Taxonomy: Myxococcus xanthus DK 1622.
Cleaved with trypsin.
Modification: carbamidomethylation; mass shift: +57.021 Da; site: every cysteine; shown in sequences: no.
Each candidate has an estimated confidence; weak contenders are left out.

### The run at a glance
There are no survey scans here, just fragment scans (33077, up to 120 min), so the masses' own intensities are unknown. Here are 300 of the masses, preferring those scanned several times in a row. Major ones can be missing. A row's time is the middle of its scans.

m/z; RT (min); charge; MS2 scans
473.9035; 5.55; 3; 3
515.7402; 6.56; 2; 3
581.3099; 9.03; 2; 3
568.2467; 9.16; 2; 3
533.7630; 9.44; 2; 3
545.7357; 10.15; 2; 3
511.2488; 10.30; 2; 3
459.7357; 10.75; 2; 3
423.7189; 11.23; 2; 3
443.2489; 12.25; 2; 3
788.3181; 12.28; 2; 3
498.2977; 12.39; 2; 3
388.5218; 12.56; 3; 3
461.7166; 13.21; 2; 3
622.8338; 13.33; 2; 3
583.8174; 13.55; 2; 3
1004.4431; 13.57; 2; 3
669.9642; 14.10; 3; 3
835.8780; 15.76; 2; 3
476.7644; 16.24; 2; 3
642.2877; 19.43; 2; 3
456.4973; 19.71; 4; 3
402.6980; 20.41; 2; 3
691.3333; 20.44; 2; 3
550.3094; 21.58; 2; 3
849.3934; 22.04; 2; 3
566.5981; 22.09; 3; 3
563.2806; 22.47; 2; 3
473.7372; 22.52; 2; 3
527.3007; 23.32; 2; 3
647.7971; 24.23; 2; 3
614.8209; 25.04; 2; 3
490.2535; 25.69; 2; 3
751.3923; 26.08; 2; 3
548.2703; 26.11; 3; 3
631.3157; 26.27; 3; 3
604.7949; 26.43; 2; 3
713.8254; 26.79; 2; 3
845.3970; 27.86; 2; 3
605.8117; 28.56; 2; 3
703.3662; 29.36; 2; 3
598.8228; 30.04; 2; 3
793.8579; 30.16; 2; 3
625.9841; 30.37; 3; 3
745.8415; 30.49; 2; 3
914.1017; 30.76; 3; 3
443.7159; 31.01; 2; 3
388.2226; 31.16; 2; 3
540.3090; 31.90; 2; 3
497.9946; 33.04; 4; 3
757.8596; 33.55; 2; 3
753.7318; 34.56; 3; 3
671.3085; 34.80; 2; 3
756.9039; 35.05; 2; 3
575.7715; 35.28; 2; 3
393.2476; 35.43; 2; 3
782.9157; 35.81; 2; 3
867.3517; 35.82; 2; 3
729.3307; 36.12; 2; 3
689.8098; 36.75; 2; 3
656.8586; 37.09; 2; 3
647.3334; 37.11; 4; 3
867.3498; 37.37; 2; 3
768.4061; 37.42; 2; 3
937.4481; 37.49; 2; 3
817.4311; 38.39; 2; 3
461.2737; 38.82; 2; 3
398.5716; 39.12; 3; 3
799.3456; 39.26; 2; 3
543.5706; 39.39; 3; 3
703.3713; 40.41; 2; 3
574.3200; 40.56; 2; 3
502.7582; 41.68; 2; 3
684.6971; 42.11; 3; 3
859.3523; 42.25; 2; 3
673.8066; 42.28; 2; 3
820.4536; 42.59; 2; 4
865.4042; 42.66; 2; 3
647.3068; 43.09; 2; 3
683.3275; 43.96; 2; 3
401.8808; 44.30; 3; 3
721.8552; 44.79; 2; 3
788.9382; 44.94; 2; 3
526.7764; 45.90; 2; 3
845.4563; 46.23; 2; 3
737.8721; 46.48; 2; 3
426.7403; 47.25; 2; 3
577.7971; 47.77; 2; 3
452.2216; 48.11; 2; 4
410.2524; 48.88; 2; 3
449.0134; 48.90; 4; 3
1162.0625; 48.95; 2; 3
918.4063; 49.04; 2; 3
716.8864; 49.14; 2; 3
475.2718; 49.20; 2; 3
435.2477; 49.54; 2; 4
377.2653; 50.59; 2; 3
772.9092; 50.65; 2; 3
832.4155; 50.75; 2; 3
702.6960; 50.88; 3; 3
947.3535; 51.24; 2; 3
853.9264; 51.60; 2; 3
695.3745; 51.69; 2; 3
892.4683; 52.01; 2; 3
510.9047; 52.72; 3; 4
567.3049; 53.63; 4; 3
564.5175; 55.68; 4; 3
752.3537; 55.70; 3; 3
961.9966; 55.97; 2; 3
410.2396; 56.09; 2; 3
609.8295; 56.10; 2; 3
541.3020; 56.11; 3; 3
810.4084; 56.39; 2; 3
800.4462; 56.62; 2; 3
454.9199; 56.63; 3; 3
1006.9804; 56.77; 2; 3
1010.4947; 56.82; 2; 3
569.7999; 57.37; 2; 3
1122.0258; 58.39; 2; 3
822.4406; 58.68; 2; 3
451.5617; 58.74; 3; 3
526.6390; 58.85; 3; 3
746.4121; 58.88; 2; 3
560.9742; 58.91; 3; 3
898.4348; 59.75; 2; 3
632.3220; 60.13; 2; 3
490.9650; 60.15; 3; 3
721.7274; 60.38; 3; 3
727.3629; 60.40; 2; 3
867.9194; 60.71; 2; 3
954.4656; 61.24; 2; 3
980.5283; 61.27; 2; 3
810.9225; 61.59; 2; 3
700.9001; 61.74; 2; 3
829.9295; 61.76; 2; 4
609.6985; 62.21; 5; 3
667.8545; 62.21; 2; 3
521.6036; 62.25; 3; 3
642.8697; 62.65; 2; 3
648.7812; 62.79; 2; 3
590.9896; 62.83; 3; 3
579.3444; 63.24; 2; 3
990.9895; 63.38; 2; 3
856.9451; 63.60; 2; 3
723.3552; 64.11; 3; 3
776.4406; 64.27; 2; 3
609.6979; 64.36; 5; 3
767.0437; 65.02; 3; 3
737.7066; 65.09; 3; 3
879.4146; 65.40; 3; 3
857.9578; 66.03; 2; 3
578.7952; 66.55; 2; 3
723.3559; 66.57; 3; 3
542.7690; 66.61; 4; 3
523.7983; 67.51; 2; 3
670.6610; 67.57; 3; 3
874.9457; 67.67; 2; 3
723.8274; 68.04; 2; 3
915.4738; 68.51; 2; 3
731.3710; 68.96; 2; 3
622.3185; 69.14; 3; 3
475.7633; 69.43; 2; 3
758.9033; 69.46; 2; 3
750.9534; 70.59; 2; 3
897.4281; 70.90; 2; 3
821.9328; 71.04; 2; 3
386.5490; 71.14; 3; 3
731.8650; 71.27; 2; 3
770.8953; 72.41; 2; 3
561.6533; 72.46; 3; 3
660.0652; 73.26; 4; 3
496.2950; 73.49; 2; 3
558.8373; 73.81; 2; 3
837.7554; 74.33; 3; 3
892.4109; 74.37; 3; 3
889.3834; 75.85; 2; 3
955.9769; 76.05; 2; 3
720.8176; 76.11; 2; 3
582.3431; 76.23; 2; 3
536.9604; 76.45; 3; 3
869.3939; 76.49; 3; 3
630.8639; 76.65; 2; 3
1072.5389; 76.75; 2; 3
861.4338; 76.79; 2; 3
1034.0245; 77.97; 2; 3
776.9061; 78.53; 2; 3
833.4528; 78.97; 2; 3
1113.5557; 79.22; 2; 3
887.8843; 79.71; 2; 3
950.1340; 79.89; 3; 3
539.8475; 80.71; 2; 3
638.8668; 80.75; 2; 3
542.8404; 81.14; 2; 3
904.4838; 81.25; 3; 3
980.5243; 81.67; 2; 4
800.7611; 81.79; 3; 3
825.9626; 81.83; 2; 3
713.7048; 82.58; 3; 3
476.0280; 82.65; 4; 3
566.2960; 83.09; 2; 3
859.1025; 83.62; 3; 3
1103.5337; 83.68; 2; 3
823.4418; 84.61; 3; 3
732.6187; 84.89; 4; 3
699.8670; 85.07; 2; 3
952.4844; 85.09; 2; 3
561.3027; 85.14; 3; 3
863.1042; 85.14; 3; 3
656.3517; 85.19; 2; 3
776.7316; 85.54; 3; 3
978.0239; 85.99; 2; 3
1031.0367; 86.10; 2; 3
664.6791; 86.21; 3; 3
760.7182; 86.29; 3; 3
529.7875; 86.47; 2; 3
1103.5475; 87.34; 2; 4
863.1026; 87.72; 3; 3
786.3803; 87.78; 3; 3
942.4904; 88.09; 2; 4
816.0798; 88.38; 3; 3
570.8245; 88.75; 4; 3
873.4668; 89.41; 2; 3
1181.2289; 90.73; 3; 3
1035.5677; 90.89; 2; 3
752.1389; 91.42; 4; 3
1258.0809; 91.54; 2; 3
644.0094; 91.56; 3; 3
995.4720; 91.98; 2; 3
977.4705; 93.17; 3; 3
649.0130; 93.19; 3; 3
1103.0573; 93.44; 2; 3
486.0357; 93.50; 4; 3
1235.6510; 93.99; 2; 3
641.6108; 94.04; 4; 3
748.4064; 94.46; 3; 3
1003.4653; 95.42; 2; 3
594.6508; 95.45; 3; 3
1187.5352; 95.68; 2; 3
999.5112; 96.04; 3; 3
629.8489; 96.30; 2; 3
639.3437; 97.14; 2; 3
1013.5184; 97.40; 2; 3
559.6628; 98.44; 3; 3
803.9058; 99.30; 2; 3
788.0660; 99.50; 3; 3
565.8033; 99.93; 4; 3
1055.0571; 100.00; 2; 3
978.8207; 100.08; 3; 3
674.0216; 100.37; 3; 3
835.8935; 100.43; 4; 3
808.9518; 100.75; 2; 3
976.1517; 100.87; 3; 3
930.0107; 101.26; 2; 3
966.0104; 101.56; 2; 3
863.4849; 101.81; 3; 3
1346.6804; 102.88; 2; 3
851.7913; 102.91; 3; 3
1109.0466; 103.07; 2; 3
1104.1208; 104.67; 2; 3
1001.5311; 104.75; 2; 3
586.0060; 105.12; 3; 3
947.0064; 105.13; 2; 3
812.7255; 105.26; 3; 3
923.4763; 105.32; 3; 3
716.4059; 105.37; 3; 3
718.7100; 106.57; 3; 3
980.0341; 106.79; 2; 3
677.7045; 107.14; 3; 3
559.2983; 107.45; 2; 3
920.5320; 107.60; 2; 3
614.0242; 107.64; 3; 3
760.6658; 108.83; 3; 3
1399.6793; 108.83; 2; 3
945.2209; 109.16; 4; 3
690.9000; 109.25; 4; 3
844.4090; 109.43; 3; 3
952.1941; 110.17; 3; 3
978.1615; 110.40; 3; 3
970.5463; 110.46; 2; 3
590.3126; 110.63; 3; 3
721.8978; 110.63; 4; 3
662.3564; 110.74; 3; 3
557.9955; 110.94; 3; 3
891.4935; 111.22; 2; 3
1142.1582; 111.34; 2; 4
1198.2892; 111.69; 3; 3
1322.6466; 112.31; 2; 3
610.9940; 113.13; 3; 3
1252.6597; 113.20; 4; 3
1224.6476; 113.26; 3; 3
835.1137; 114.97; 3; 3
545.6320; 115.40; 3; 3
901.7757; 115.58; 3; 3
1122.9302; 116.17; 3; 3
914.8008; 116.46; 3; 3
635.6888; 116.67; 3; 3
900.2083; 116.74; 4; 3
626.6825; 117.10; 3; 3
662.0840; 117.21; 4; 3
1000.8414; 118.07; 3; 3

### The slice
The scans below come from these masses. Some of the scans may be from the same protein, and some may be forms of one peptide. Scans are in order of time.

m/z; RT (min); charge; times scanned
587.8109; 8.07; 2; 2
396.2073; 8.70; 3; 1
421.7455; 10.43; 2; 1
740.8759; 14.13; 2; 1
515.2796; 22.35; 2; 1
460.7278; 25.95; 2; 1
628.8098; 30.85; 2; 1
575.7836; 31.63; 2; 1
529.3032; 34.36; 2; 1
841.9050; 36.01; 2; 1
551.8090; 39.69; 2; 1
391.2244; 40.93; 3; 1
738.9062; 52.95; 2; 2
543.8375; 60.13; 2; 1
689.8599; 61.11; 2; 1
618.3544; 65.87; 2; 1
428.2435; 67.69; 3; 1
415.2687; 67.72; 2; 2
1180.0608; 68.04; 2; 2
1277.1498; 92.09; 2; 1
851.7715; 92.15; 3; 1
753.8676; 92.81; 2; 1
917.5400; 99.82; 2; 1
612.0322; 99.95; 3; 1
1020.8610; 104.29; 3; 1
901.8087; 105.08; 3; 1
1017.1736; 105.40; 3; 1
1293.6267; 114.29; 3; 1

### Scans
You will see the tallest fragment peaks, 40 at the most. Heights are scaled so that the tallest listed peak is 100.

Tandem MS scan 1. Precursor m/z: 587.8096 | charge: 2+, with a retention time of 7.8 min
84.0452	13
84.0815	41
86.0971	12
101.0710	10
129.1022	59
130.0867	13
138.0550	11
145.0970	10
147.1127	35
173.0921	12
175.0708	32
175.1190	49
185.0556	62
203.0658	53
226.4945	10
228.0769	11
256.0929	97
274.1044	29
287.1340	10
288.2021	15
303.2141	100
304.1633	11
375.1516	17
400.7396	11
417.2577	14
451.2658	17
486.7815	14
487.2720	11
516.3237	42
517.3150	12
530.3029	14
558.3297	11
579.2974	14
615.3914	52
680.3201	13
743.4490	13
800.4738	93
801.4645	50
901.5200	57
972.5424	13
Best match: DSATGQVVNKR
Conf.: 90%
Protein: SGNH/GDSL hydrolase family protein (MXAN_0133, Q1DG08)
Assigned peaks: 175.1190 is y1, 303.2141 is y2, 417.2577 is y3, 516.3237 is y4, 615.3914 is y5, 743.4490 is y6, 800.4738 is y7, 400.7396 is y7++, 901.5200 is y8, 451.2658 is y8++, 486.7815 is y9++, 530.3029 is y10++, 203.0658 is b2, 274.1044 is b3, 375.1516 is b4, 185.0556 is b2-H2O, 256.0929 is b3-H2O, 175.0708 is a2, 579.2974 is prec-NH3++, 145.0970 is internal AT-CO, 173.0921 is internal AT, 287.1340 is internal TGQ, 84.0452 is imm(Q-NH3), 84.0815 is imm(K-NH3), 101.0710 is imm(Q)

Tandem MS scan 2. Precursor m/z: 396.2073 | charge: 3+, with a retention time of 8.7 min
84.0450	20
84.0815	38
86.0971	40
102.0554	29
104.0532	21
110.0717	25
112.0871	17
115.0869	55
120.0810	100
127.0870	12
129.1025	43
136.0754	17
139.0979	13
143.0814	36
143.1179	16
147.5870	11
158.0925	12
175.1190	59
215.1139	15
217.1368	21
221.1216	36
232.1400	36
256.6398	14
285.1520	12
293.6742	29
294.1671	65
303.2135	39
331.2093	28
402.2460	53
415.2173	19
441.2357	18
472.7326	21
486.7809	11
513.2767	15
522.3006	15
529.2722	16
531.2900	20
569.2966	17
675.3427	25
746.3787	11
Best match: RHFAGSEAVGR
Conf.: 99%
Protein: Permease (MXAN_0696, Q1DEF9)
Assigned peaks: 175.1190 is y1, 232.1400 is y2, 331.2093 is y3, 402.2460 is y4, 531.2900 is y5, 675.3427 is y7, 746.3787 is y8, 294.1671 is b2, 147.5870 is b2++, 441.2357 is b3, 221.1216 is b3++, 256.6398 is b4++, 569.2966 is b5, 285.1520 is b5++, 158.0925 is y1-NH3, 215.1139 is y2-NH3, 513.2767 is y5-H2O, 84.0450 is imm(E-H2O), 102.0554 is imm(E), 110.0717 is imm(H), 112.0871 is imm(R-NH3), 120.0810 is imm(F)

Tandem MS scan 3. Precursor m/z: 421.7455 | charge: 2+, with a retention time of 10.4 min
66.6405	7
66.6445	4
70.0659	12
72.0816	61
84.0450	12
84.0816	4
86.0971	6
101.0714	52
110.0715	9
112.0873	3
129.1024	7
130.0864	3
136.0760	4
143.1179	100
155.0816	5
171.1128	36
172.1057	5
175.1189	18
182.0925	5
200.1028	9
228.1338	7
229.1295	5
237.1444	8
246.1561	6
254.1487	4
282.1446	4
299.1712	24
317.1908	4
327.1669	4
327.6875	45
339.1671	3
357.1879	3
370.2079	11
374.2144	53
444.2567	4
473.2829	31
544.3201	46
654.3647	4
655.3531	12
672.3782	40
Best match: AVQAVGAAR
Conf.: 99%
Protein: Alpha-2-macroglobulin (MXAN_2417, Q1D9N6)
Assigned peaks: 175.1189 is y1, 246.1561 is y2, 317.1908 is y3, 374.2144 is y4, 473.2829 is y5, 237.1444 is y5++, 544.3201 is y6, 672.3782 is y7, 171.1128 is b2, 299.1712 is b3, 370.2079 is b4, 229.1295 is y2-NH3, 357.1879 is y4-NH3, 655.3531 is y7-NH3, 282.1446 is b3-NH3, 143.1179 is a2, 200.1028 is internal QA, 228.1338 is internal VQ, 72.0816 is imm(V), 84.0450 is imm(Q-NH3), 101.0714 is imm(Q), 112.0873 is imm(R-NH3)

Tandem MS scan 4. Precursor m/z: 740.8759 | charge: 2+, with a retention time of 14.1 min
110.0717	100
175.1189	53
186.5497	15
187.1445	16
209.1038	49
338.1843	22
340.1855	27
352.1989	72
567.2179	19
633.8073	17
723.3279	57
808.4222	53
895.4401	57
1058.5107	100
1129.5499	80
Best match: TLHAYSPYHHVR
Conf.: 90%
Protein: prolyl oligopeptidase (pep, Q1DAS8)
Assigned peaks: 175.1189 is y1, 808.4222 is y6, 895.4401 is y7, 1058.5107 is y8, 1129.5499 is y9, 633.8073 is y10++, 352.1989 is b3, 187.1445 is a2, 209.1038 is internal HA, 110.0717 is imm(H)

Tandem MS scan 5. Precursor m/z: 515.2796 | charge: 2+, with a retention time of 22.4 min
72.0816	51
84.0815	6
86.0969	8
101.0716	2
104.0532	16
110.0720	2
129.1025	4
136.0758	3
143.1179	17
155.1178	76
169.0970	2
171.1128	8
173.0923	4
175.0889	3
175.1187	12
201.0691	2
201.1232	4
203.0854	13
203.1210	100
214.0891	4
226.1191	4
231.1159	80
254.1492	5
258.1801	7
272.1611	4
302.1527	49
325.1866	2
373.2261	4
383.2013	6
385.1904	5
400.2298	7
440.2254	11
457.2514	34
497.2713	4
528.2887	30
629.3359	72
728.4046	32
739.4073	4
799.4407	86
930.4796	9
Best match: VMAVTAGPQR
Conf.: 99%
Protein: Alpha-2-macroglobulin (MXAN_2417, Q1D9N6)
Assigned peaks: 175.1187 is y1, 400.2298 is y3, 457.2514 is y4, 528.2887 is y5, 629.3359 is y6, 728.4046 is y7, 799.4407 is y8, 930.4796 is y9, 231.1159 is b2, 302.1527 is b3, 383.2013 is y3-NH3, 440.2254 is y4-NH3, 203.1210 is a2, 143.1179 is internal AV-CO, 171.1128 is internal AV, 173.0923 is internal TA, 175.0889 is internal MA-CO, 201.1232 is internal VT, 203.0854 is internal MA, 226.1191 is internal PQ, 254.1492 is internal AVT-H2O, 272.1611 is internal AVT, 72.0816 is imm(V), 101.0716 is imm(Q), 104.0532 is imm(M)

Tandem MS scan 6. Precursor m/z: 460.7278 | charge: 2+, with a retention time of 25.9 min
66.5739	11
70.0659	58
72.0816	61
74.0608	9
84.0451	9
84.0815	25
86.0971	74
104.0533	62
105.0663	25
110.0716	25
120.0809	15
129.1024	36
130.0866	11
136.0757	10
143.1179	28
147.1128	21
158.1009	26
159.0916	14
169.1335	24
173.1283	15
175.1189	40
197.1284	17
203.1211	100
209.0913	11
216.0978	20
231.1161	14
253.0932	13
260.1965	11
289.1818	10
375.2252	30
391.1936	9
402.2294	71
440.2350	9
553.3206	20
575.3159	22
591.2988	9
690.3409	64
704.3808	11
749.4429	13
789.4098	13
Best match: MVDALSER
Conf.: 99%
Protein: Alpha-2-macroglobulin (MXAN_2417, Q1D9N6)
Assigned peaks: 175.1189 is y1, 391.1936 is y3, 575.3159 is y5, 690.3409 is y6, 789.4098 is y7, 231.1161 is b2, 203.1211 is a2, 72.0816 is imm(V), 84.0451 is imm(E-H2O), 86.0971 is imm(L/I), 104.0533 is imm(M)

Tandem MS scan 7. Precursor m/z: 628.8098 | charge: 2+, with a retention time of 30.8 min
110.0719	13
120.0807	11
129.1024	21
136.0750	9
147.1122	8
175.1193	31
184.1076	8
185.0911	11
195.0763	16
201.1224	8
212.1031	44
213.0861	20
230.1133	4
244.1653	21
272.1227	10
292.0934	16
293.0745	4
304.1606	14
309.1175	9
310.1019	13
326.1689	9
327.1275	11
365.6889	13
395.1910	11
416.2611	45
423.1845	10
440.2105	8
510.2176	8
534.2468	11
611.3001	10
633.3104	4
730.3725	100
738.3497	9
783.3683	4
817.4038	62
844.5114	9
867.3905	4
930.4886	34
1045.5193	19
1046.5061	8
Best match: NPDLSPVTEER
Conf.: 99%
Protein: Alpha-2-macroglobulin (MXAN_2417, Q1D9N6)
Assigned peaks: 175.1193 is y1, 304.1606 is y2, 534.2468 is y4, 633.3104 is y5, 730.3725 is y6, 365.6889 is y6++, 817.4038 is y7, 930.4886 is y8, 1045.5193 is y9, 212.1031 is b2, 327.1275 is b3, 440.2105 is b4, 195.0763 is b2-NH3, 309.1175 is b3-H2O, 310.1019 is b3-NH3, 423.1845 is b4-NH3, 510.2176 is b5-NH3, 184.1076 is a2, 185.0911 is internal SP, 201.1224 is internal LS, 213.0861 is internal PD, 326.1689 is internal PDL

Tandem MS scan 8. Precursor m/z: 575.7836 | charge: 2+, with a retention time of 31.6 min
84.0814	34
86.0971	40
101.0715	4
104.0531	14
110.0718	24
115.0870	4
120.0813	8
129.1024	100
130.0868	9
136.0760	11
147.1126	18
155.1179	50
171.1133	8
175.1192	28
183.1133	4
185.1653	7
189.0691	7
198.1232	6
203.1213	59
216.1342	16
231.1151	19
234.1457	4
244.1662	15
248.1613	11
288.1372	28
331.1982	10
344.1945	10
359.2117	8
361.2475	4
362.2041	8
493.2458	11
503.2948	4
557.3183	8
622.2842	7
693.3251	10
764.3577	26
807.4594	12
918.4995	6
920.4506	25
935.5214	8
Best match: VMGVAAEMQSK
Conf.: 99%
Protein: TIGR04552 family protein (MXAN_4858, Q1D2V7)
Assigned peaks: 147.1126 is y1, 234.1457 is y2, 362.2041 is y3, 493.2458 is y4, 622.2842 is y5, 693.3251 is y6, 764.3577 is y7, 920.4506 is y9, 231.1151 is b2, 288.1372 is b3, 129.1024 is y1-H2O, 130.0868 is y1-NH3, 216.1342 is y2-H2O, 344.1945 is y3-H2O, 203.1213 is a2, 84.0814 is imm(K-NH3), 101.0715 is imm(Q), 104.0531 is imm(M)

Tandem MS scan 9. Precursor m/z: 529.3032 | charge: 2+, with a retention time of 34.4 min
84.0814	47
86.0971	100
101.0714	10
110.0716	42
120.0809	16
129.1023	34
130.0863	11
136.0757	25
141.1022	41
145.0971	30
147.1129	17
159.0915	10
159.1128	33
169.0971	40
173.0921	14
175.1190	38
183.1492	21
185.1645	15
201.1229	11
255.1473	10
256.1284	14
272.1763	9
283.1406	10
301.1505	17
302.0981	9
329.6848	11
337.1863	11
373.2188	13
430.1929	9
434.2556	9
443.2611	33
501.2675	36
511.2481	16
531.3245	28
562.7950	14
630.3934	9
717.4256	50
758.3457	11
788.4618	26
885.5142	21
Best match: TAPASVAATLR
Conf.: 99%
Protein: Permease (MXAN_0696, Q1DEF9)
Assigned peaks: 175.1190 is y1, 531.3245 is y5, 630.3934 is y6, 717.4256 is y7, 788.4618 is y8, 885.5142 is y9, 443.2611 is y9++, 173.0921 is b2, 434.2556 is y9-H2O++, 145.0971 is a2, 256.1284 is internal PAS, 86.0971 is imm(L/I)

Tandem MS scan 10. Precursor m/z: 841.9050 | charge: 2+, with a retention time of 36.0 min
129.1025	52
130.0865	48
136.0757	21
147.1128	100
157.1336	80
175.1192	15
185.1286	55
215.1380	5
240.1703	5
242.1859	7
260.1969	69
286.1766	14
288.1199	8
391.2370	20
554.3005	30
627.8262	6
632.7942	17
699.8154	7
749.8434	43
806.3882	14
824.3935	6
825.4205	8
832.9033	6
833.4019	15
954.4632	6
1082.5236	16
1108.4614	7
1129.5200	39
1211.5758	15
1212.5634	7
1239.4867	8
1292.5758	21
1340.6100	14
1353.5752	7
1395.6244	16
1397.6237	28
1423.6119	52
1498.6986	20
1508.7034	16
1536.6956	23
Best match: ALTGEEQERDYMLK
Conf.: 99%
Protein: Alpha-2-macroglobulin (MXAN_2417, Q1D9N6)
Assigned peaks: 147.1128 is y1, 260.1969 is y2, 391.2370 is y3, 554.3005 is y4, 825.4205 is y6, 954.4632 is y7, 1082.5236 is y8, 1211.5758 is y9, 1340.6100 is y10, 1397.6237 is y11, 1498.6986 is y12, 749.8434 is y12++, 806.3882 is y13++, 185.1286 is b2, 286.1766 is b3, 1129.5200 is b10, 1292.5758 is b11, 1423.6119 is b12, 1536.6956 is b13, 129.1025 is y1-H2O, 130.0865 is y1-NH3, 242.1859 is y2-H2O, 157.1336 is a2, 1395.6244 is a12, 1508.7034 is a13, 832.9033 is prec-H2O++, 833.4019 is prec-NH3++, 215.1380 is internal LT, 288.1199 is internal TGE, 136.0757 is imm(Y)

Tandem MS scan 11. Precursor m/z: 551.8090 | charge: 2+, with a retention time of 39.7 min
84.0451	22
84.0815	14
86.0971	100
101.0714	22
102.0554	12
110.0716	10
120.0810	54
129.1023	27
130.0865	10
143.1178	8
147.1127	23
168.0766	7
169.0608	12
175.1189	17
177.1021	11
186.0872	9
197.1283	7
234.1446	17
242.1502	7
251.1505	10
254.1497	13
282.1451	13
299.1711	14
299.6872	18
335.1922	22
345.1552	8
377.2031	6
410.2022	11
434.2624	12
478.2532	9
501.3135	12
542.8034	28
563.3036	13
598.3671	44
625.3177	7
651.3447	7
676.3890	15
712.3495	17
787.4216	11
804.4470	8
Best match: QGLQLEVTSK
Conf.: 99%
Protein: Alpha-2-macroglobulin (MXAN_2417, Q1D9N6)
Assigned peaks: 147.1127 is y1, 234.1446 is y2, 335.1922 is y3, 434.2624 is y4, 563.3036 is y5, 676.3890 is y6, 804.4470 is y7, 186.0872 is b2, 299.1711 is b3, 129.1023 is y1-H2O, 130.0865 is y1-NH3, 787.4216 is y7-NH3, 168.0766 is b2-H2O, 169.0608 is b2-NH3, 282.1451 is b3-NH3, 410.2022 is b4-NH3, 651.3447 is b6-H2O, 101.0714 is a1, 542.8034 is prec-H2O++, 242.1502 is internal LQ, 84.0451 is imm(E-H2O), 84.0815 is imm(K-NH3), 86.0971 is imm(L/I), 102.0554 is imm(E)
Apparently also in the isolation window: EGGFSFTTEK (2+, m/z 551.76): 377.2031 is y3, 478.2532 is y4, 625.3177 is y5, 712.3495 is y6

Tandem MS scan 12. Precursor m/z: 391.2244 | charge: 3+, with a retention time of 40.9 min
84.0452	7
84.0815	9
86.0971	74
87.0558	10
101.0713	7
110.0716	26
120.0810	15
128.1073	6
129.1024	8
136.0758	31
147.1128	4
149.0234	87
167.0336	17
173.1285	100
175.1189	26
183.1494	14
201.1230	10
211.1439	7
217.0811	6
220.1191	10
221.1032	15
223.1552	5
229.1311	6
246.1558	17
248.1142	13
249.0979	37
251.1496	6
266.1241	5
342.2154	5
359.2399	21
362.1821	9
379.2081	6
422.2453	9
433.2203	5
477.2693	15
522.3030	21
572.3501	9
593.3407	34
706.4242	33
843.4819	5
Best match: SLQHLAYLAR
Conf.: 99%
Protein: Alpha-2-macroglobulin (MXAN_2417, Q1D9N6)
Assigned peaks: 175.1189 is y1, 246.1558 is y2, 359.2399 is y3, 522.3030 is y4, 593.3407 is y5, 706.4242 is y6, 843.4819 is y7, 422.2453 is y7++, 201.1230 is b2, 229.1311 is y2-NH3, 342.2154 is y3-NH3, 173.1285 is a2, 223.1552 is internal HL-CO, 251.1496 is internal HL, 266.1241 is internal QH, 379.2081 is internal LQH, 84.0452 is imm(Q-NH3), 86.0971 is imm(L/I), 101.0713 is imm(Q), 110.0716 is imm(H), 136.0758 is imm(Y)

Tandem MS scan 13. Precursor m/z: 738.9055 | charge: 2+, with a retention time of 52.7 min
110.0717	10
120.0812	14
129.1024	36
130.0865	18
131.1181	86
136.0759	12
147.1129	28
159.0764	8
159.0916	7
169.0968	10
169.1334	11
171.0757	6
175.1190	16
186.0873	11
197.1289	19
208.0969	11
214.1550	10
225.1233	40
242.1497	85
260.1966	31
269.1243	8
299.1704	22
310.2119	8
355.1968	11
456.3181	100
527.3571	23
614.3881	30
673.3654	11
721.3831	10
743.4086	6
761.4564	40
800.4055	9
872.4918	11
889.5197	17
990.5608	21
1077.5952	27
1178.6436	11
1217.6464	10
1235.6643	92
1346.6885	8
Best match: LQGTSTQFSAPVLK
Conf.: 99%
Protein: Alpha-2-macroglobulin (MXAN_2417, Q1D9N6)
Assigned peaks: 147.1129 is y1, 260.1966 is y2, 456.3181 is y4, 527.3571 is y5, 614.3881 is y6, 761.4564 is y7, 889.5197 is y8, 990.5608 is y9, 1077.5952 is y10, 1178.6436 is y11, 1235.6643 is y12, 242.1497 is b2, 299.1704 is b3, 129.1024 is y1-H2O, 130.0865 is y1-NH3, 872.4918 is y8-NH3, 1217.6464 is y12-H2O, 1346.6885 is y13-NH3, 673.3654 is y13-H2O++, 225.1233 is b2-NH3, 214.1550 is a2, 159.0764 is internal GT, 169.0968 is internal AP, 169.1334 is internal PV-CO, 186.0873 is internal QG, 197.1289 is internal PV, 310.2119 is internal PVL, 355.1968 is internal SAPV, 120.0812 is imm(F)

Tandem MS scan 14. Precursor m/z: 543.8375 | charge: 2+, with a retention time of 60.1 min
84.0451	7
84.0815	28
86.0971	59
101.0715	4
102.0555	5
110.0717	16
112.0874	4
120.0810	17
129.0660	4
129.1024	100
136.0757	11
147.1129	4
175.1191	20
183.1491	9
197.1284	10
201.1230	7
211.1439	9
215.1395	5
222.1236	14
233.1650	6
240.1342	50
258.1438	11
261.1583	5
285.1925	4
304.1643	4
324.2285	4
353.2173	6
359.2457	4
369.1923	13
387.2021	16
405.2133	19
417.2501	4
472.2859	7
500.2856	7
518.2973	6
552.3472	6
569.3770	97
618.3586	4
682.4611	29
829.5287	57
Best match: EKFLPLLAR
Conf.: 99%
Protein: SGNH/GDSL hydrolase family protein (MXAN_0133, Q1DG08)
Assigned peaks: 175.1191 is y1, 569.3770 is y5, 285.1925 is y5++, 682.4611 is y6, 829.5287 is y7, 258.1438 is b2, 405.2133 is b3, 518.2973 is b4, 552.3472 is y5-NH3, 240.1342 is b2-H2O, 387.2021 is b3-H2O, 500.2856 is b4-H2O, 102.0555 is a1, 183.1491 is internal LP-CO, 211.1439 is internal LP, 233.1650 is internal FL-CO, 261.1583 is internal FL, 324.2285 is internal LPL, 84.0451 is imm(E-H2O), 84.0815 is imm(K-NH3), 86.0971 is imm(L/I), 112.0874 is imm(R-NH3), 120.0810 is imm(F)

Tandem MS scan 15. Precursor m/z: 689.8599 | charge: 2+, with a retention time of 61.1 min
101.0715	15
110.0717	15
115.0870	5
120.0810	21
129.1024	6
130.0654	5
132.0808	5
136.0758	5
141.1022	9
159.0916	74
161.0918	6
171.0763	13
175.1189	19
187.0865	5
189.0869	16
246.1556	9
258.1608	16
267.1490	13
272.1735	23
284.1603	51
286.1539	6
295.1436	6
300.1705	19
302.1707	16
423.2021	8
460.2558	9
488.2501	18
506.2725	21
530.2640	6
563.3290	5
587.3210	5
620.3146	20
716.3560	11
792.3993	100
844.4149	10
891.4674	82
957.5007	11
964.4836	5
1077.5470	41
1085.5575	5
Best match: STLWVTANPYAR
Conf.: 99%
Protein: Alpha-2-macroglobulin (MXAN_2417, Q1D9N6)
Assigned peaks: 175.1189 is y1, 246.1556 is y2, 506.2725 is y4, 620.3146 is y5, 792.3993 is y7, 891.4674 is y8, 1077.5470 is y9, 189.0869 is b2, 302.1707 is b3, 488.2501 is b4, 587.3210 is b5, 171.0763 is b2-H2O, 284.1603 is b3-H2O, 161.0918 is a2, 460.2558 is a4, 258.1608 is internal WV-CO, 272.1735 is internal LW-CO, 286.1539 is internal WV, 300.1705 is internal LW, 136.0758 is imm(Y), 159.0916 is imm(W)

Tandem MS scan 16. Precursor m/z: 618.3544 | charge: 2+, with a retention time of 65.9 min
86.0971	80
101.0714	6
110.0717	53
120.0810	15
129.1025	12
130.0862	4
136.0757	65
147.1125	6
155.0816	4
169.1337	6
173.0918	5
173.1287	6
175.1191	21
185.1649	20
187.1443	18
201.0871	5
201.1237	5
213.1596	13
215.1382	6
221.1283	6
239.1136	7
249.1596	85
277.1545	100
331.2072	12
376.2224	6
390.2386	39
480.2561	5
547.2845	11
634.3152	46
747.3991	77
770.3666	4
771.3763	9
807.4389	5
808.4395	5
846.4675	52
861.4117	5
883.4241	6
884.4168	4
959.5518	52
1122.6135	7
Best match: LYLVLSSEGVR
Conf.: 99%
Protein: Alpha-2-macroglobulin (MXAN_2417, Q1D9N6)
Assigned peaks: 175.1191 is y1, 331.2072 is y3, 547.2845 is y5, 634.3152 is y6, 747.3991 is y7, 846.4675 is y8, 959.5518 is y9, 1122.6135 is y10, 277.1545 is b2, 390.2386 is b3, 249.1596 is a2, 173.1287 is internal LS-CO, 185.1649 is internal LV-CO, 201.1237 is internal LS, 213.1596 is internal LV, 376.2224 is internal YLV, 86.0971 is imm(L/I), 136.0757 is imm(Y)

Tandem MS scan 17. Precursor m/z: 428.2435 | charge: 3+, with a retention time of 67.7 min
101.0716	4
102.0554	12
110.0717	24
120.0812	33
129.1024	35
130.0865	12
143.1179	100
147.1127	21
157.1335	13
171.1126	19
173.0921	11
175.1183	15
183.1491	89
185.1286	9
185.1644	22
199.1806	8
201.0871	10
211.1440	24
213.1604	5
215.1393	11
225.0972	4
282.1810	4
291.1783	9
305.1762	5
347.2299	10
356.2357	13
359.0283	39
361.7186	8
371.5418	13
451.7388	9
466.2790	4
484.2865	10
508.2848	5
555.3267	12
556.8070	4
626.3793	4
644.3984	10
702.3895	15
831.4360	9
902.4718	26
Best match: GLPIAEFAHSIK
Conf.: 99%
Protein: TIGR04552 family protein (MXAN_4858, Q1D2V7)
Assigned peaks: 147.1127 is y1, 347.2299 is y3, 484.2865 is y4, 555.3267 is y5, 702.3895 is y6, 831.4360 is y7, 902.4718 is y8, 451.7388 is y8++, 508.2848 is y9++, 556.8070 is y10++, 371.5418 is y10+++, 171.1126 is b2, 129.1024 is y1-H2O, 130.0865 is y1-NH3, 466.2790 is y4-H2O, 143.1179 is a2, 157.1335 is internal IA-CO, 173.0921 is internal AE-CO, 183.1491 is internal LP-CO, 185.1286 is internal IA, 201.0871 is internal AE, 211.1440 is internal LP, 225.0972 is internal HS, 282.1810 is internal PIA, 102.0554 is imm(E), 110.0717 is imm(H), 120.0812 is imm(F)

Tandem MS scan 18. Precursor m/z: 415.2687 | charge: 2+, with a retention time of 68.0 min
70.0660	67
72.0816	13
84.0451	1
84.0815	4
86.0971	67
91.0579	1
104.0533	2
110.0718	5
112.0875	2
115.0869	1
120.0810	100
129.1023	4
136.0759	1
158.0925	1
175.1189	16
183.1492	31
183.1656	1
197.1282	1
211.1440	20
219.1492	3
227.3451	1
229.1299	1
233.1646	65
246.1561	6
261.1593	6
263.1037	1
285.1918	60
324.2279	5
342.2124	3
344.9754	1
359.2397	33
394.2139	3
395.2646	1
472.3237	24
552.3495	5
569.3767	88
Compared with scan 14, the neutral mass is about 257.14 Da lighter. Shared peaks include scan 14's y1, y5 and y5++. Shifted by that mass: that scan's b4 to 261.1593 (b2 here).
Best match: FLPLLAR
Conf.: 99%
Protein: SGNH/GDSL hydrolase family protein (MXAN_0133, Q1DG08)
Assigned peaks: 175.1189 is y1, 246.1561 is y2, 359.2397 is y3, 472.3237 is y4, 569.3767 is y5, 285.1918 is y5++, 261.1593 is b2, 158.0925 is y1-NH3, 229.1299 is y2-NH3, 342.2124 is y3-NH3, 552.3495 is y5-NH3, 233.1646 is a2, 183.1492 is internal LP-CO, 211.1440 is internal LP, 324.2279 is internal LPL, 395.2646 is internal PLLA, 70.0660 is imm(P), 86.0971 is imm(L/I), 112.0875 is imm(R-NH3), 120.0810 is imm(F)

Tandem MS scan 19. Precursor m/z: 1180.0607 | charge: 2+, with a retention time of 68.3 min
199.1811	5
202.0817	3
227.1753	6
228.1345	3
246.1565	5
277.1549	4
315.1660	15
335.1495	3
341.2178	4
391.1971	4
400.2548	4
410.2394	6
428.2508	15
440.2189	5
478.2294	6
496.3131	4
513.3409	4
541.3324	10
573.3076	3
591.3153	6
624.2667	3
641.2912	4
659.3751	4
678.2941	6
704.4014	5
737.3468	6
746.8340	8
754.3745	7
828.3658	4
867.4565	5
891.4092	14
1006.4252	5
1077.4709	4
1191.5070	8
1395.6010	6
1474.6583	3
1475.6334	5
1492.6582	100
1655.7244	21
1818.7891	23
Best match: IISNIYYPGFNADNVNTQCR
Conf.: 99%
Protein: SGNH/GDSL hydrolase family protein (MXAN_0133, Q1DG08)
Assigned peaks: 335.1495 is y2, 678.2941 is y5, 891.4092 is y7, 1006.4252 is y8, 1077.4709 is y9, 1191.5070 is y10, 1395.6010 is y12, 1492.6582 is y13, 746.8340 is y13++, 1655.7244 is y14, 828.3658 is y14++, 1818.7891 is y15, 227.1753 is b2, 428.2508 is b4, 541.3324 is b5, 704.4014 is b6, 867.4565 is b7, 1474.6583 is y13-H2O, 1475.6334 is y13-NH3, 410.2394 is b4-H2O, 199.1811 is a2, 400.2548 is a4, 513.3409 is a5, 202.0817 is internal SN, 228.1345 is internal NI, 277.1549 is internal IY, 315.1660 is internal ISN, 391.1971 is internal NIY, 440.2189 is internal IYY, 478.2294 is internal SNIY

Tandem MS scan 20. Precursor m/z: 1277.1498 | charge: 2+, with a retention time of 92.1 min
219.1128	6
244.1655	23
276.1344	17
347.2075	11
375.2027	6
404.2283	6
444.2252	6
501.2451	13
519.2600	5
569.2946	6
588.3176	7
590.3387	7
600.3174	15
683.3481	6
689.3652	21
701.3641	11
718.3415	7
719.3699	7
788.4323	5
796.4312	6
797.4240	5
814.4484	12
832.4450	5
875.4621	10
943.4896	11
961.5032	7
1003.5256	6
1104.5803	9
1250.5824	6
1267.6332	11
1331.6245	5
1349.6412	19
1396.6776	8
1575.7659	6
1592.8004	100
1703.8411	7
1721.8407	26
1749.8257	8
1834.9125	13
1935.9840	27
Best match: AFGVGSVTLEPVEYTQSVTMNVPK
Conf.: 99%
Protein: Alpha-2-macroglobulin (MXAN_2417, Q1D9N6)
Assigned peaks: 244.1655 is y2, 588.3176 is y5, 689.3652 is y6, 788.4323 is y7, 875.4621 is y8, 1003.5256 is y9, 1104.5803 is y10, 1267.6332 is y11, 1396.6776 is y12, 1592.8004 is y14, 1721.8407 is y15, 1834.9125 is y16, 1935.9840 is y17, 219.1128 is b2, 276.1344 is b3, 375.2027 is b4, 519.2600 is b6, 719.3699 is b8, 961.5032 is b10, 1575.7659 is y14-NH3, 1703.8411 is y15-H2O, 501.2451 is b6-H2O, 600.3174 is b7-H2O, 701.3641 is b8-H2O, 814.4484 is b9-H2O, 943.4896 is b10-H2O, 347.2075 is a4, 718.3415 is internal PVEYTQ

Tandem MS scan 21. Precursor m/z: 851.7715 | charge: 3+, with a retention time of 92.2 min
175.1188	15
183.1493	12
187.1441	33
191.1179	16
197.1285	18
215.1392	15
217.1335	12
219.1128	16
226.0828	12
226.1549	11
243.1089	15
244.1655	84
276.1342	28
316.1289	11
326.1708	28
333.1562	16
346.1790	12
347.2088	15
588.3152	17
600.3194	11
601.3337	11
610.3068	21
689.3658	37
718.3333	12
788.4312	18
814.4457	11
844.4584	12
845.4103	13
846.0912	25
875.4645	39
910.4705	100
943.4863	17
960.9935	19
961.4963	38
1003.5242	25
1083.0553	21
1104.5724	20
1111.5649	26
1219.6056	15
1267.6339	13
Same neutral mass as scan 20, in a different charge state and at about the same time. Recurring here: that scan's y2, y5, y6, y7, y8, y9, y10 and y11.
Best match: AFGVGSVTLEPVEYTQSVTMNVPK
Conf.: 90%
Protein: Alpha-2-macroglobulin (MXAN_2417, Q1D9N6)
Assigned peaks: 244.1655 is y2, 588.3152 is y5, 689.3658 is y6, 788.4312 is y7, 875.4645 is y8, 1003.5242 is y9, 1104.5724 is y10, 1267.6339 is y11, 219.1128 is b2, 276.1342 is b3, 961.4963 is b10, 226.1549 is y2-H2O, 600.3194 is b7-H2O, 814.4457 is b9-H2O, 943.4863 is b10-H2O, 191.1179 is a2, 846.0912 is prec-NH3+++, 187.1441 is internal TL-CO, 197.1285 is internal PV, 215.1392 is internal TL, 326.1708 is internal EPV

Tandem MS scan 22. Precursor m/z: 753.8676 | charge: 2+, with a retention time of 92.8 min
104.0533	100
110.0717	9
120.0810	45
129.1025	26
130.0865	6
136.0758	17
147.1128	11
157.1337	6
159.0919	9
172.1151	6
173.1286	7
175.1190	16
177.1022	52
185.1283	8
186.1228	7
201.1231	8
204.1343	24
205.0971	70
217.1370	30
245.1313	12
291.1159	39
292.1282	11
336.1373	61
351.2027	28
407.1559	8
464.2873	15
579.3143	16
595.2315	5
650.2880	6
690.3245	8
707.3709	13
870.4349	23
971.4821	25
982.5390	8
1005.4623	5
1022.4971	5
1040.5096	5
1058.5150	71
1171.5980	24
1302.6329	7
Best match: GFMLSTYQDLFGK
Conf.: 99%
Protein: Alpha-2-macroglobulin (MXAN_2417, Q1D9N6)
Assigned peaks: 147.1128 is y1, 204.1343 is y2, 351.2027 is y3, 464.2873 is y4, 579.3143 is y5, 707.3709 is y6, 870.4349 is y7, 971.4821 is y8, 1058.5150 is y9, 1171.5980 is y10, 1302.6329 is y11, 205.0971 is b2, 336.1373 is b3, 129.1025 is y1-H2O, 130.0865 is y1-NH3, 186.1228 is y2-H2O, 1040.5096 is y9-H2O, 177.1022 is a2, 173.1286 is internal LS-CO, 201.1231 is internal LS, 217.1370 is internal ML-CO, 245.1313 is internal ML, 292.1282 is internal YQ, 407.1559 is internal YQD, 104.0533 is imm(M), 120.0810 is imm(F), 136.0758 is imm(Y)

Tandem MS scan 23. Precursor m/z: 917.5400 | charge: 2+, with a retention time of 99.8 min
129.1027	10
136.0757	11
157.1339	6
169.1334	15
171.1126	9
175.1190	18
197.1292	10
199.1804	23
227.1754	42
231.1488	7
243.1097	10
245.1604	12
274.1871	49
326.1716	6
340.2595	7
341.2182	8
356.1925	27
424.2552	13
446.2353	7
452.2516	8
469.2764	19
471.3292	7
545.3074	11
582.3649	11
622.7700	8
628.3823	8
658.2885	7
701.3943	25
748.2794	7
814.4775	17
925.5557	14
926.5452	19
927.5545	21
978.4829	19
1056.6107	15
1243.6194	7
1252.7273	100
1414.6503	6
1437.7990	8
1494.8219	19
Best match: LLIGGQPVEIIGVVGDVR
Conf.: 99%
Protein: Permease (MXAN_0696, Q1DEF9)
Assigned peaks: 175.1190 is y1, 274.1871 is y2, 446.2353 is y4, 545.3074 is y5, 701.3943 is y7, 814.4775 is y8, 927.5545 is y9, 1056.6107 is y10, 1252.7273 is y12, 1437.7990 is y14, 1494.8219 is y15, 227.1754 is b2, 340.2595 is b3, 582.3649 is b6, 199.1804 is a2, 169.1334 is internal PV-CO, 171.1126 is internal IG, 197.1292 is internal PV, 243.1097 is internal GGQ, 326.1716 is internal PVE, 341.2182 is internal LIGG, 356.1925 is internal IGGQ

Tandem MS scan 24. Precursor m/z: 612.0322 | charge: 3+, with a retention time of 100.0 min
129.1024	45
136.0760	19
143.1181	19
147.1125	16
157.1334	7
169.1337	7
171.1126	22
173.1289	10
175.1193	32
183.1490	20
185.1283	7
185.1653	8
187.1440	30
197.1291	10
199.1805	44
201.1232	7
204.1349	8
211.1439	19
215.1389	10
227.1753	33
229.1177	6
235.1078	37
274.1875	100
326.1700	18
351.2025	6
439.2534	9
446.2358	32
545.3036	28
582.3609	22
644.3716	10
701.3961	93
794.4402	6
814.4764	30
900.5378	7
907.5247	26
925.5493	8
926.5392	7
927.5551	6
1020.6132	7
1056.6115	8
The same neutral mass as scan 23, at another charge and at about the same time. Shared peaks include that scan's y1, y2, y4, y5, y7, y8, y9 and y10.
Best match: LLIGGQPVEIIGVVGDVR
Conf.: 99%
Protein: Permease (MXAN_0696, Q1DEF9)
Assigned peaks: 175.1193 is y1, 274.1875 is y2, 446.2358 is y4, 545.3036 is y5, 644.3716 is y6, 701.3961 is y7, 351.2025 is y7++, 814.4764 is y8, 927.5551 is y9, 1056.6115 is y10, 227.1753 is b2, 582.3609 is b6, 907.5247 is b9, 1020.6132 is b10, 199.1805 is a2, 143.1181 is internal IG-CO, 169.1337 is internal PV-CO, 171.1126 is internal IG, 197.1291 is internal PV, 201.1232 is internal VE-CO, 229.1177 is internal VE, 326.1700 is internal PVE, 439.2534 is internal PVEI

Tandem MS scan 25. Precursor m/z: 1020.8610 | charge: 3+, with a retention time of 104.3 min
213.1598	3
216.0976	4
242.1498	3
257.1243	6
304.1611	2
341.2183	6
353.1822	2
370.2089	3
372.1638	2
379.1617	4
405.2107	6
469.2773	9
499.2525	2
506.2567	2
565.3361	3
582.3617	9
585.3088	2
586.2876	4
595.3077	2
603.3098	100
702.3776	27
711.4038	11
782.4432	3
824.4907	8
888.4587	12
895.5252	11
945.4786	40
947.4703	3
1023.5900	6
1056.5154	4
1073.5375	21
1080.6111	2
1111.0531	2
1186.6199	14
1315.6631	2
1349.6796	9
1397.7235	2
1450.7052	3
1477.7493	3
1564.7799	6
Best match: LVQQIELAQGTTDVSQYLQGWVPTTER
Conf.: 99%
Protein: Alpha-2-macroglobulin (MXAN_2417, Q1D9N6)
Assigned peaks: 304.1611 is y2, 405.2107 is y3, 506.2567 is y4, 603.3098 is y5, 702.3776 is y6, 888.4587 is y7, 945.4786 is y8, 1073.5375 is y9, 1186.6199 is y10, 1349.6796 is y11, 1477.7493 is y12, 1564.7799 is y13, 213.1598 is b2, 341.2183 is b3, 469.2773 is b4, 582.3617 is b5, 711.4038 is b6, 824.4907 is b7, 895.5252 is b8, 1023.5900 is b9, 1080.6111 is b10, 1397.7235 is b13, 586.2876 is y5-NH3, 1056.5154 is y9-NH3, 565.3361 is b5-NH3, 216.0976 is internal SQ, 242.1498 is internal QI, 257.1243 is internal QQ, 370.2089 is internal QQI, 372.1638 is internal QGW, 379.1617 is internal SQY, 499.2525 is internal QQIE

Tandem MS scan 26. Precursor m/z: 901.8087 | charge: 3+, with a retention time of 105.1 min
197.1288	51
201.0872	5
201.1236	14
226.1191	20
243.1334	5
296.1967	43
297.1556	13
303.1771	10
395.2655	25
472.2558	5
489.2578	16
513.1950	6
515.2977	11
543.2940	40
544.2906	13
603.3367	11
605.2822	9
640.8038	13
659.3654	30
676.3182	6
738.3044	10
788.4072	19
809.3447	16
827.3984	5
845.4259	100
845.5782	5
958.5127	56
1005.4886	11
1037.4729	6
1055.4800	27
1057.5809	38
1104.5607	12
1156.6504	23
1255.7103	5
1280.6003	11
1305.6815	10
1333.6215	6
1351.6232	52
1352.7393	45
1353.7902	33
Best match: LGPGFAPGDDQPGAAPVVVIGEGLWQR
Conf.: 90%
Protein: Permease (MXAN_0696, Q1DEF9)
Assigned peaks: 303.1771 is y2, 489.2578 is y3, 659.3654 is y5, 788.4072 is y6, 845.4259 is y7, 958.5127 is y8, 1057.5809 is y9, 1156.6504 is y10, 1255.7103 is y11, 472.2558 is b5, 543.2940 is b6, 1055.4800 is b11, 1280.6003 is b14, 1351.6232 is b15, 1037.4729 is b11-H2O, 1333.6215 is b15-H2O, 515.2977 is a6, 197.1288 is internal PV, 226.1191 is internal QP, 296.1967 is internal PVV, 297.1556 is internal PGAA, 395.2655 is internal PVVV, 513.1950 is internal PGDDQ

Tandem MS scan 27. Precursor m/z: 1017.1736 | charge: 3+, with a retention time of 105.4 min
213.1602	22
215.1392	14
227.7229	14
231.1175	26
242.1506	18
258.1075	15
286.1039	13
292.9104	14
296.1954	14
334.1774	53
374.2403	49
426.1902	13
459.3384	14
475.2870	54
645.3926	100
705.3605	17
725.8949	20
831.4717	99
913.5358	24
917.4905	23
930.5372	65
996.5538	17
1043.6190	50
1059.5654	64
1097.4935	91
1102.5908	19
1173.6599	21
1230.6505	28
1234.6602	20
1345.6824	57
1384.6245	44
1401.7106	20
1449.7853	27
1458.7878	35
Best match: MVAESLQAHSSGWYTTQELVWGITGLGK
Conf.: 90%
Protein: Alpha-2-macroglobulin (MXAN_2417, Q1D9N6)
Assigned peaks: 374.2403 is y4, 475.2870 is y5, 645.3926 is y7, 831.4717 is y8, 930.5372 is y9, 1043.6190 is y10, 231.1175 is b2, 1384.6245 is b13, 917.4905 is y16-H2O++, 1401.7106 is y26-NH3++, 213.1602 is internal LV, 215.1392 is internal IT, 242.1506 is internal LQ, 258.1075 is internal QE

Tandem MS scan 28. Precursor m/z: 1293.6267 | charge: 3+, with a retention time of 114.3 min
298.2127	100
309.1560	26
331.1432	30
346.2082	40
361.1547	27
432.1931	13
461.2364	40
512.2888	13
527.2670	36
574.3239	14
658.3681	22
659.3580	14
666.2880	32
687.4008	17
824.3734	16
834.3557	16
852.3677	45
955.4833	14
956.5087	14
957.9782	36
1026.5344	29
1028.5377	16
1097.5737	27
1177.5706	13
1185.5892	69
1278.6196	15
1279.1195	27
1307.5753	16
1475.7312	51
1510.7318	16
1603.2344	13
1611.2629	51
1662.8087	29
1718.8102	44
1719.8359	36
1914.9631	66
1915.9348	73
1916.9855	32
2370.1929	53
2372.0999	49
Best match: ILAMQTPSGGFGYWPGATEPVGWGSAYAAHMLLDAQK
Conf.: 90%
Protein: Alpha-2-macroglobulin (MXAN_2417, Q1D9N6)
Assigned peaks: 346.2082 is y3, 461.2364 is y4, 574.3239 is y5, 687.4008 is y6, 1026.5344 is y9, 1097.5737 is y10, 1475.7312 is y14, 1718.8102 is y16, 1914.9631 is y18, 957.9782 is y18++, 2370.1929 is y23, 1185.5892 is y23++, 1278.6196 is y24++, 1611.2629 is y31++, 298.2127 is b3, 658.3681 is b6, 1510.7318 is y29-NH3++, 331.1432 is internal AMQ, 361.1547 is internal MQT, 432.1931 is internal AMQT, 1279.1195 is y24++ M+1

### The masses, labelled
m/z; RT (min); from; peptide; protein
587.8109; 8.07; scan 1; DSATGQVVNKR; SGNH/GDSL hydrolase family protein (Q1DG08)
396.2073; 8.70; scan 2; RHFAGSEAVGR; Permease (Q1DEF9)
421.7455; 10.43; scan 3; AVQAVGAAR; Alpha-2-macroglobulin (Q1D9N6)
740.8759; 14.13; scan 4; TLHAYSPYHHVR; pep
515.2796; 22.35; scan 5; VMAVTAGPQR; Alpha-2-macroglobulin (Q1D9N6)
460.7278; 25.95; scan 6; MVDALSER; Alpha-2-macroglobulin (Q1D9N6)
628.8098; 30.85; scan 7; NPDLSPVTEER; Alpha-2-macroglobulin (Q1D9N6)
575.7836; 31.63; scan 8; VMGVAAEMQSK; TIGR04552 family protein (Q1D2V7)
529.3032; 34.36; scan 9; TAPASVAATLR; Permease (Q1DEF9)
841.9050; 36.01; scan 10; ALTGEEQERDYMLK; Alpha-2-macroglobulin (Q1D9N6)
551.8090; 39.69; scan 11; QGLQLEVTSK; Alpha-2-macroglobulin (Q1D9N6)
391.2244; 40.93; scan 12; SLQHLAYLAR; Alpha-2-macroglobulin (Q1D9N6)
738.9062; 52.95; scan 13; LQGTSTQFSAPVLK; Alpha-2-macroglobulin (Q1D9N6)
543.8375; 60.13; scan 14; EKFLPLLAR; SGNH/GDSL hydrolase family protein (Q1DG08)
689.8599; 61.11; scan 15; STLWVTANPYAR; Alpha-2-macroglobulin (Q1D9N6)
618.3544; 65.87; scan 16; LYLVLSSEGVR; Alpha-2-macroglobulin (Q1D9N6)
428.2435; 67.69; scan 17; GLPIAEFAHSIK; TIGR04552 family protein (Q1D2V7)
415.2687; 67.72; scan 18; FLPLLAR; SGNH/GDSL hydrolase family protein (Q1DG08)
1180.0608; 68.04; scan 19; IISNIYYPGFNADNVNTQCR; SGNH/GDSL hydrolase family protein (Q1DG08)
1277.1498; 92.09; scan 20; AFGVGSVTLEPVEYTQSVTMNVPK; Alpha-2-macroglobulin (Q1D9N6)
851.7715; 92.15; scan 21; AFGVGSVTLEPVEYTQSVTMNVPK; Alpha-2-macroglobulin (Q1D9N6)
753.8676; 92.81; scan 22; GFMLSTYQDLFGK; Alpha-2-macroglobulin (Q1D9N6)
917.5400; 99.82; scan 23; LLIGGQPVEIIGVVGDVR; Permease (Q1DEF9)
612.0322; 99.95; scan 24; LLIGGQPVEIIGVVGDVR; Permease (Q1DEF9)
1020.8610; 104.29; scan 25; LVQQIELAQGTTDVSQYLQGWVPTTER; Alpha-2-macroglobulin (Q1D9N6)
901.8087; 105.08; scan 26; LGPGFAPGDDQPGAAPVVVIGEGLWQR; Permease (Q1DEF9)
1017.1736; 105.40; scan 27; MVAESLQAHSSGWYTTQELVWGITGLGK; Alpha-2-macroglobulin (Q1D9N6)
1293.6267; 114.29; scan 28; ILAMQTPSGGFGYWPGATEPVGWGSAYAAHMLLDAQK; Alpha-2-macroglobulin (Q1D9N6)

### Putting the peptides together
- Scans 1, 14, 18 and 19: 4 peptides of SGNH/GDSL hydrolase family protein (MXAN_0133, Q1DG08). These scans cover residues 180-219 of its 350 residues.
- Scans 2, 9, 23, 24 and 26: 4 peptides of Permease (MXAN_0696, Q1DEF9). These scans cover residues 140-166, 581-591, 593-610 and 647-657 of its 815 residues.
- Scans 3, 5, 6, 7, 10, 11, 12, 13, 15, 16, 20, 21, 22, 25, 27 and 28: 15 peptides of Alpha-2-macroglobulin (MXAN_2417, Q1D9N6). These scans cover residues 1088-1111, 1235-1244, 1340-1348, 1377-1425, 1472-1508, 1568-1575, 1580-1593, 1610-1620, 1634-1646, 1656-1683, 1685-1698, 1728-1737 and 1742-1752 of its 1913 residues.
- Scans 8 and 17: 2 peptides of TIGR04552 family protein (MXAN_4858, Q1D2V7). These scans cover residues 181-203 of its 389 residues.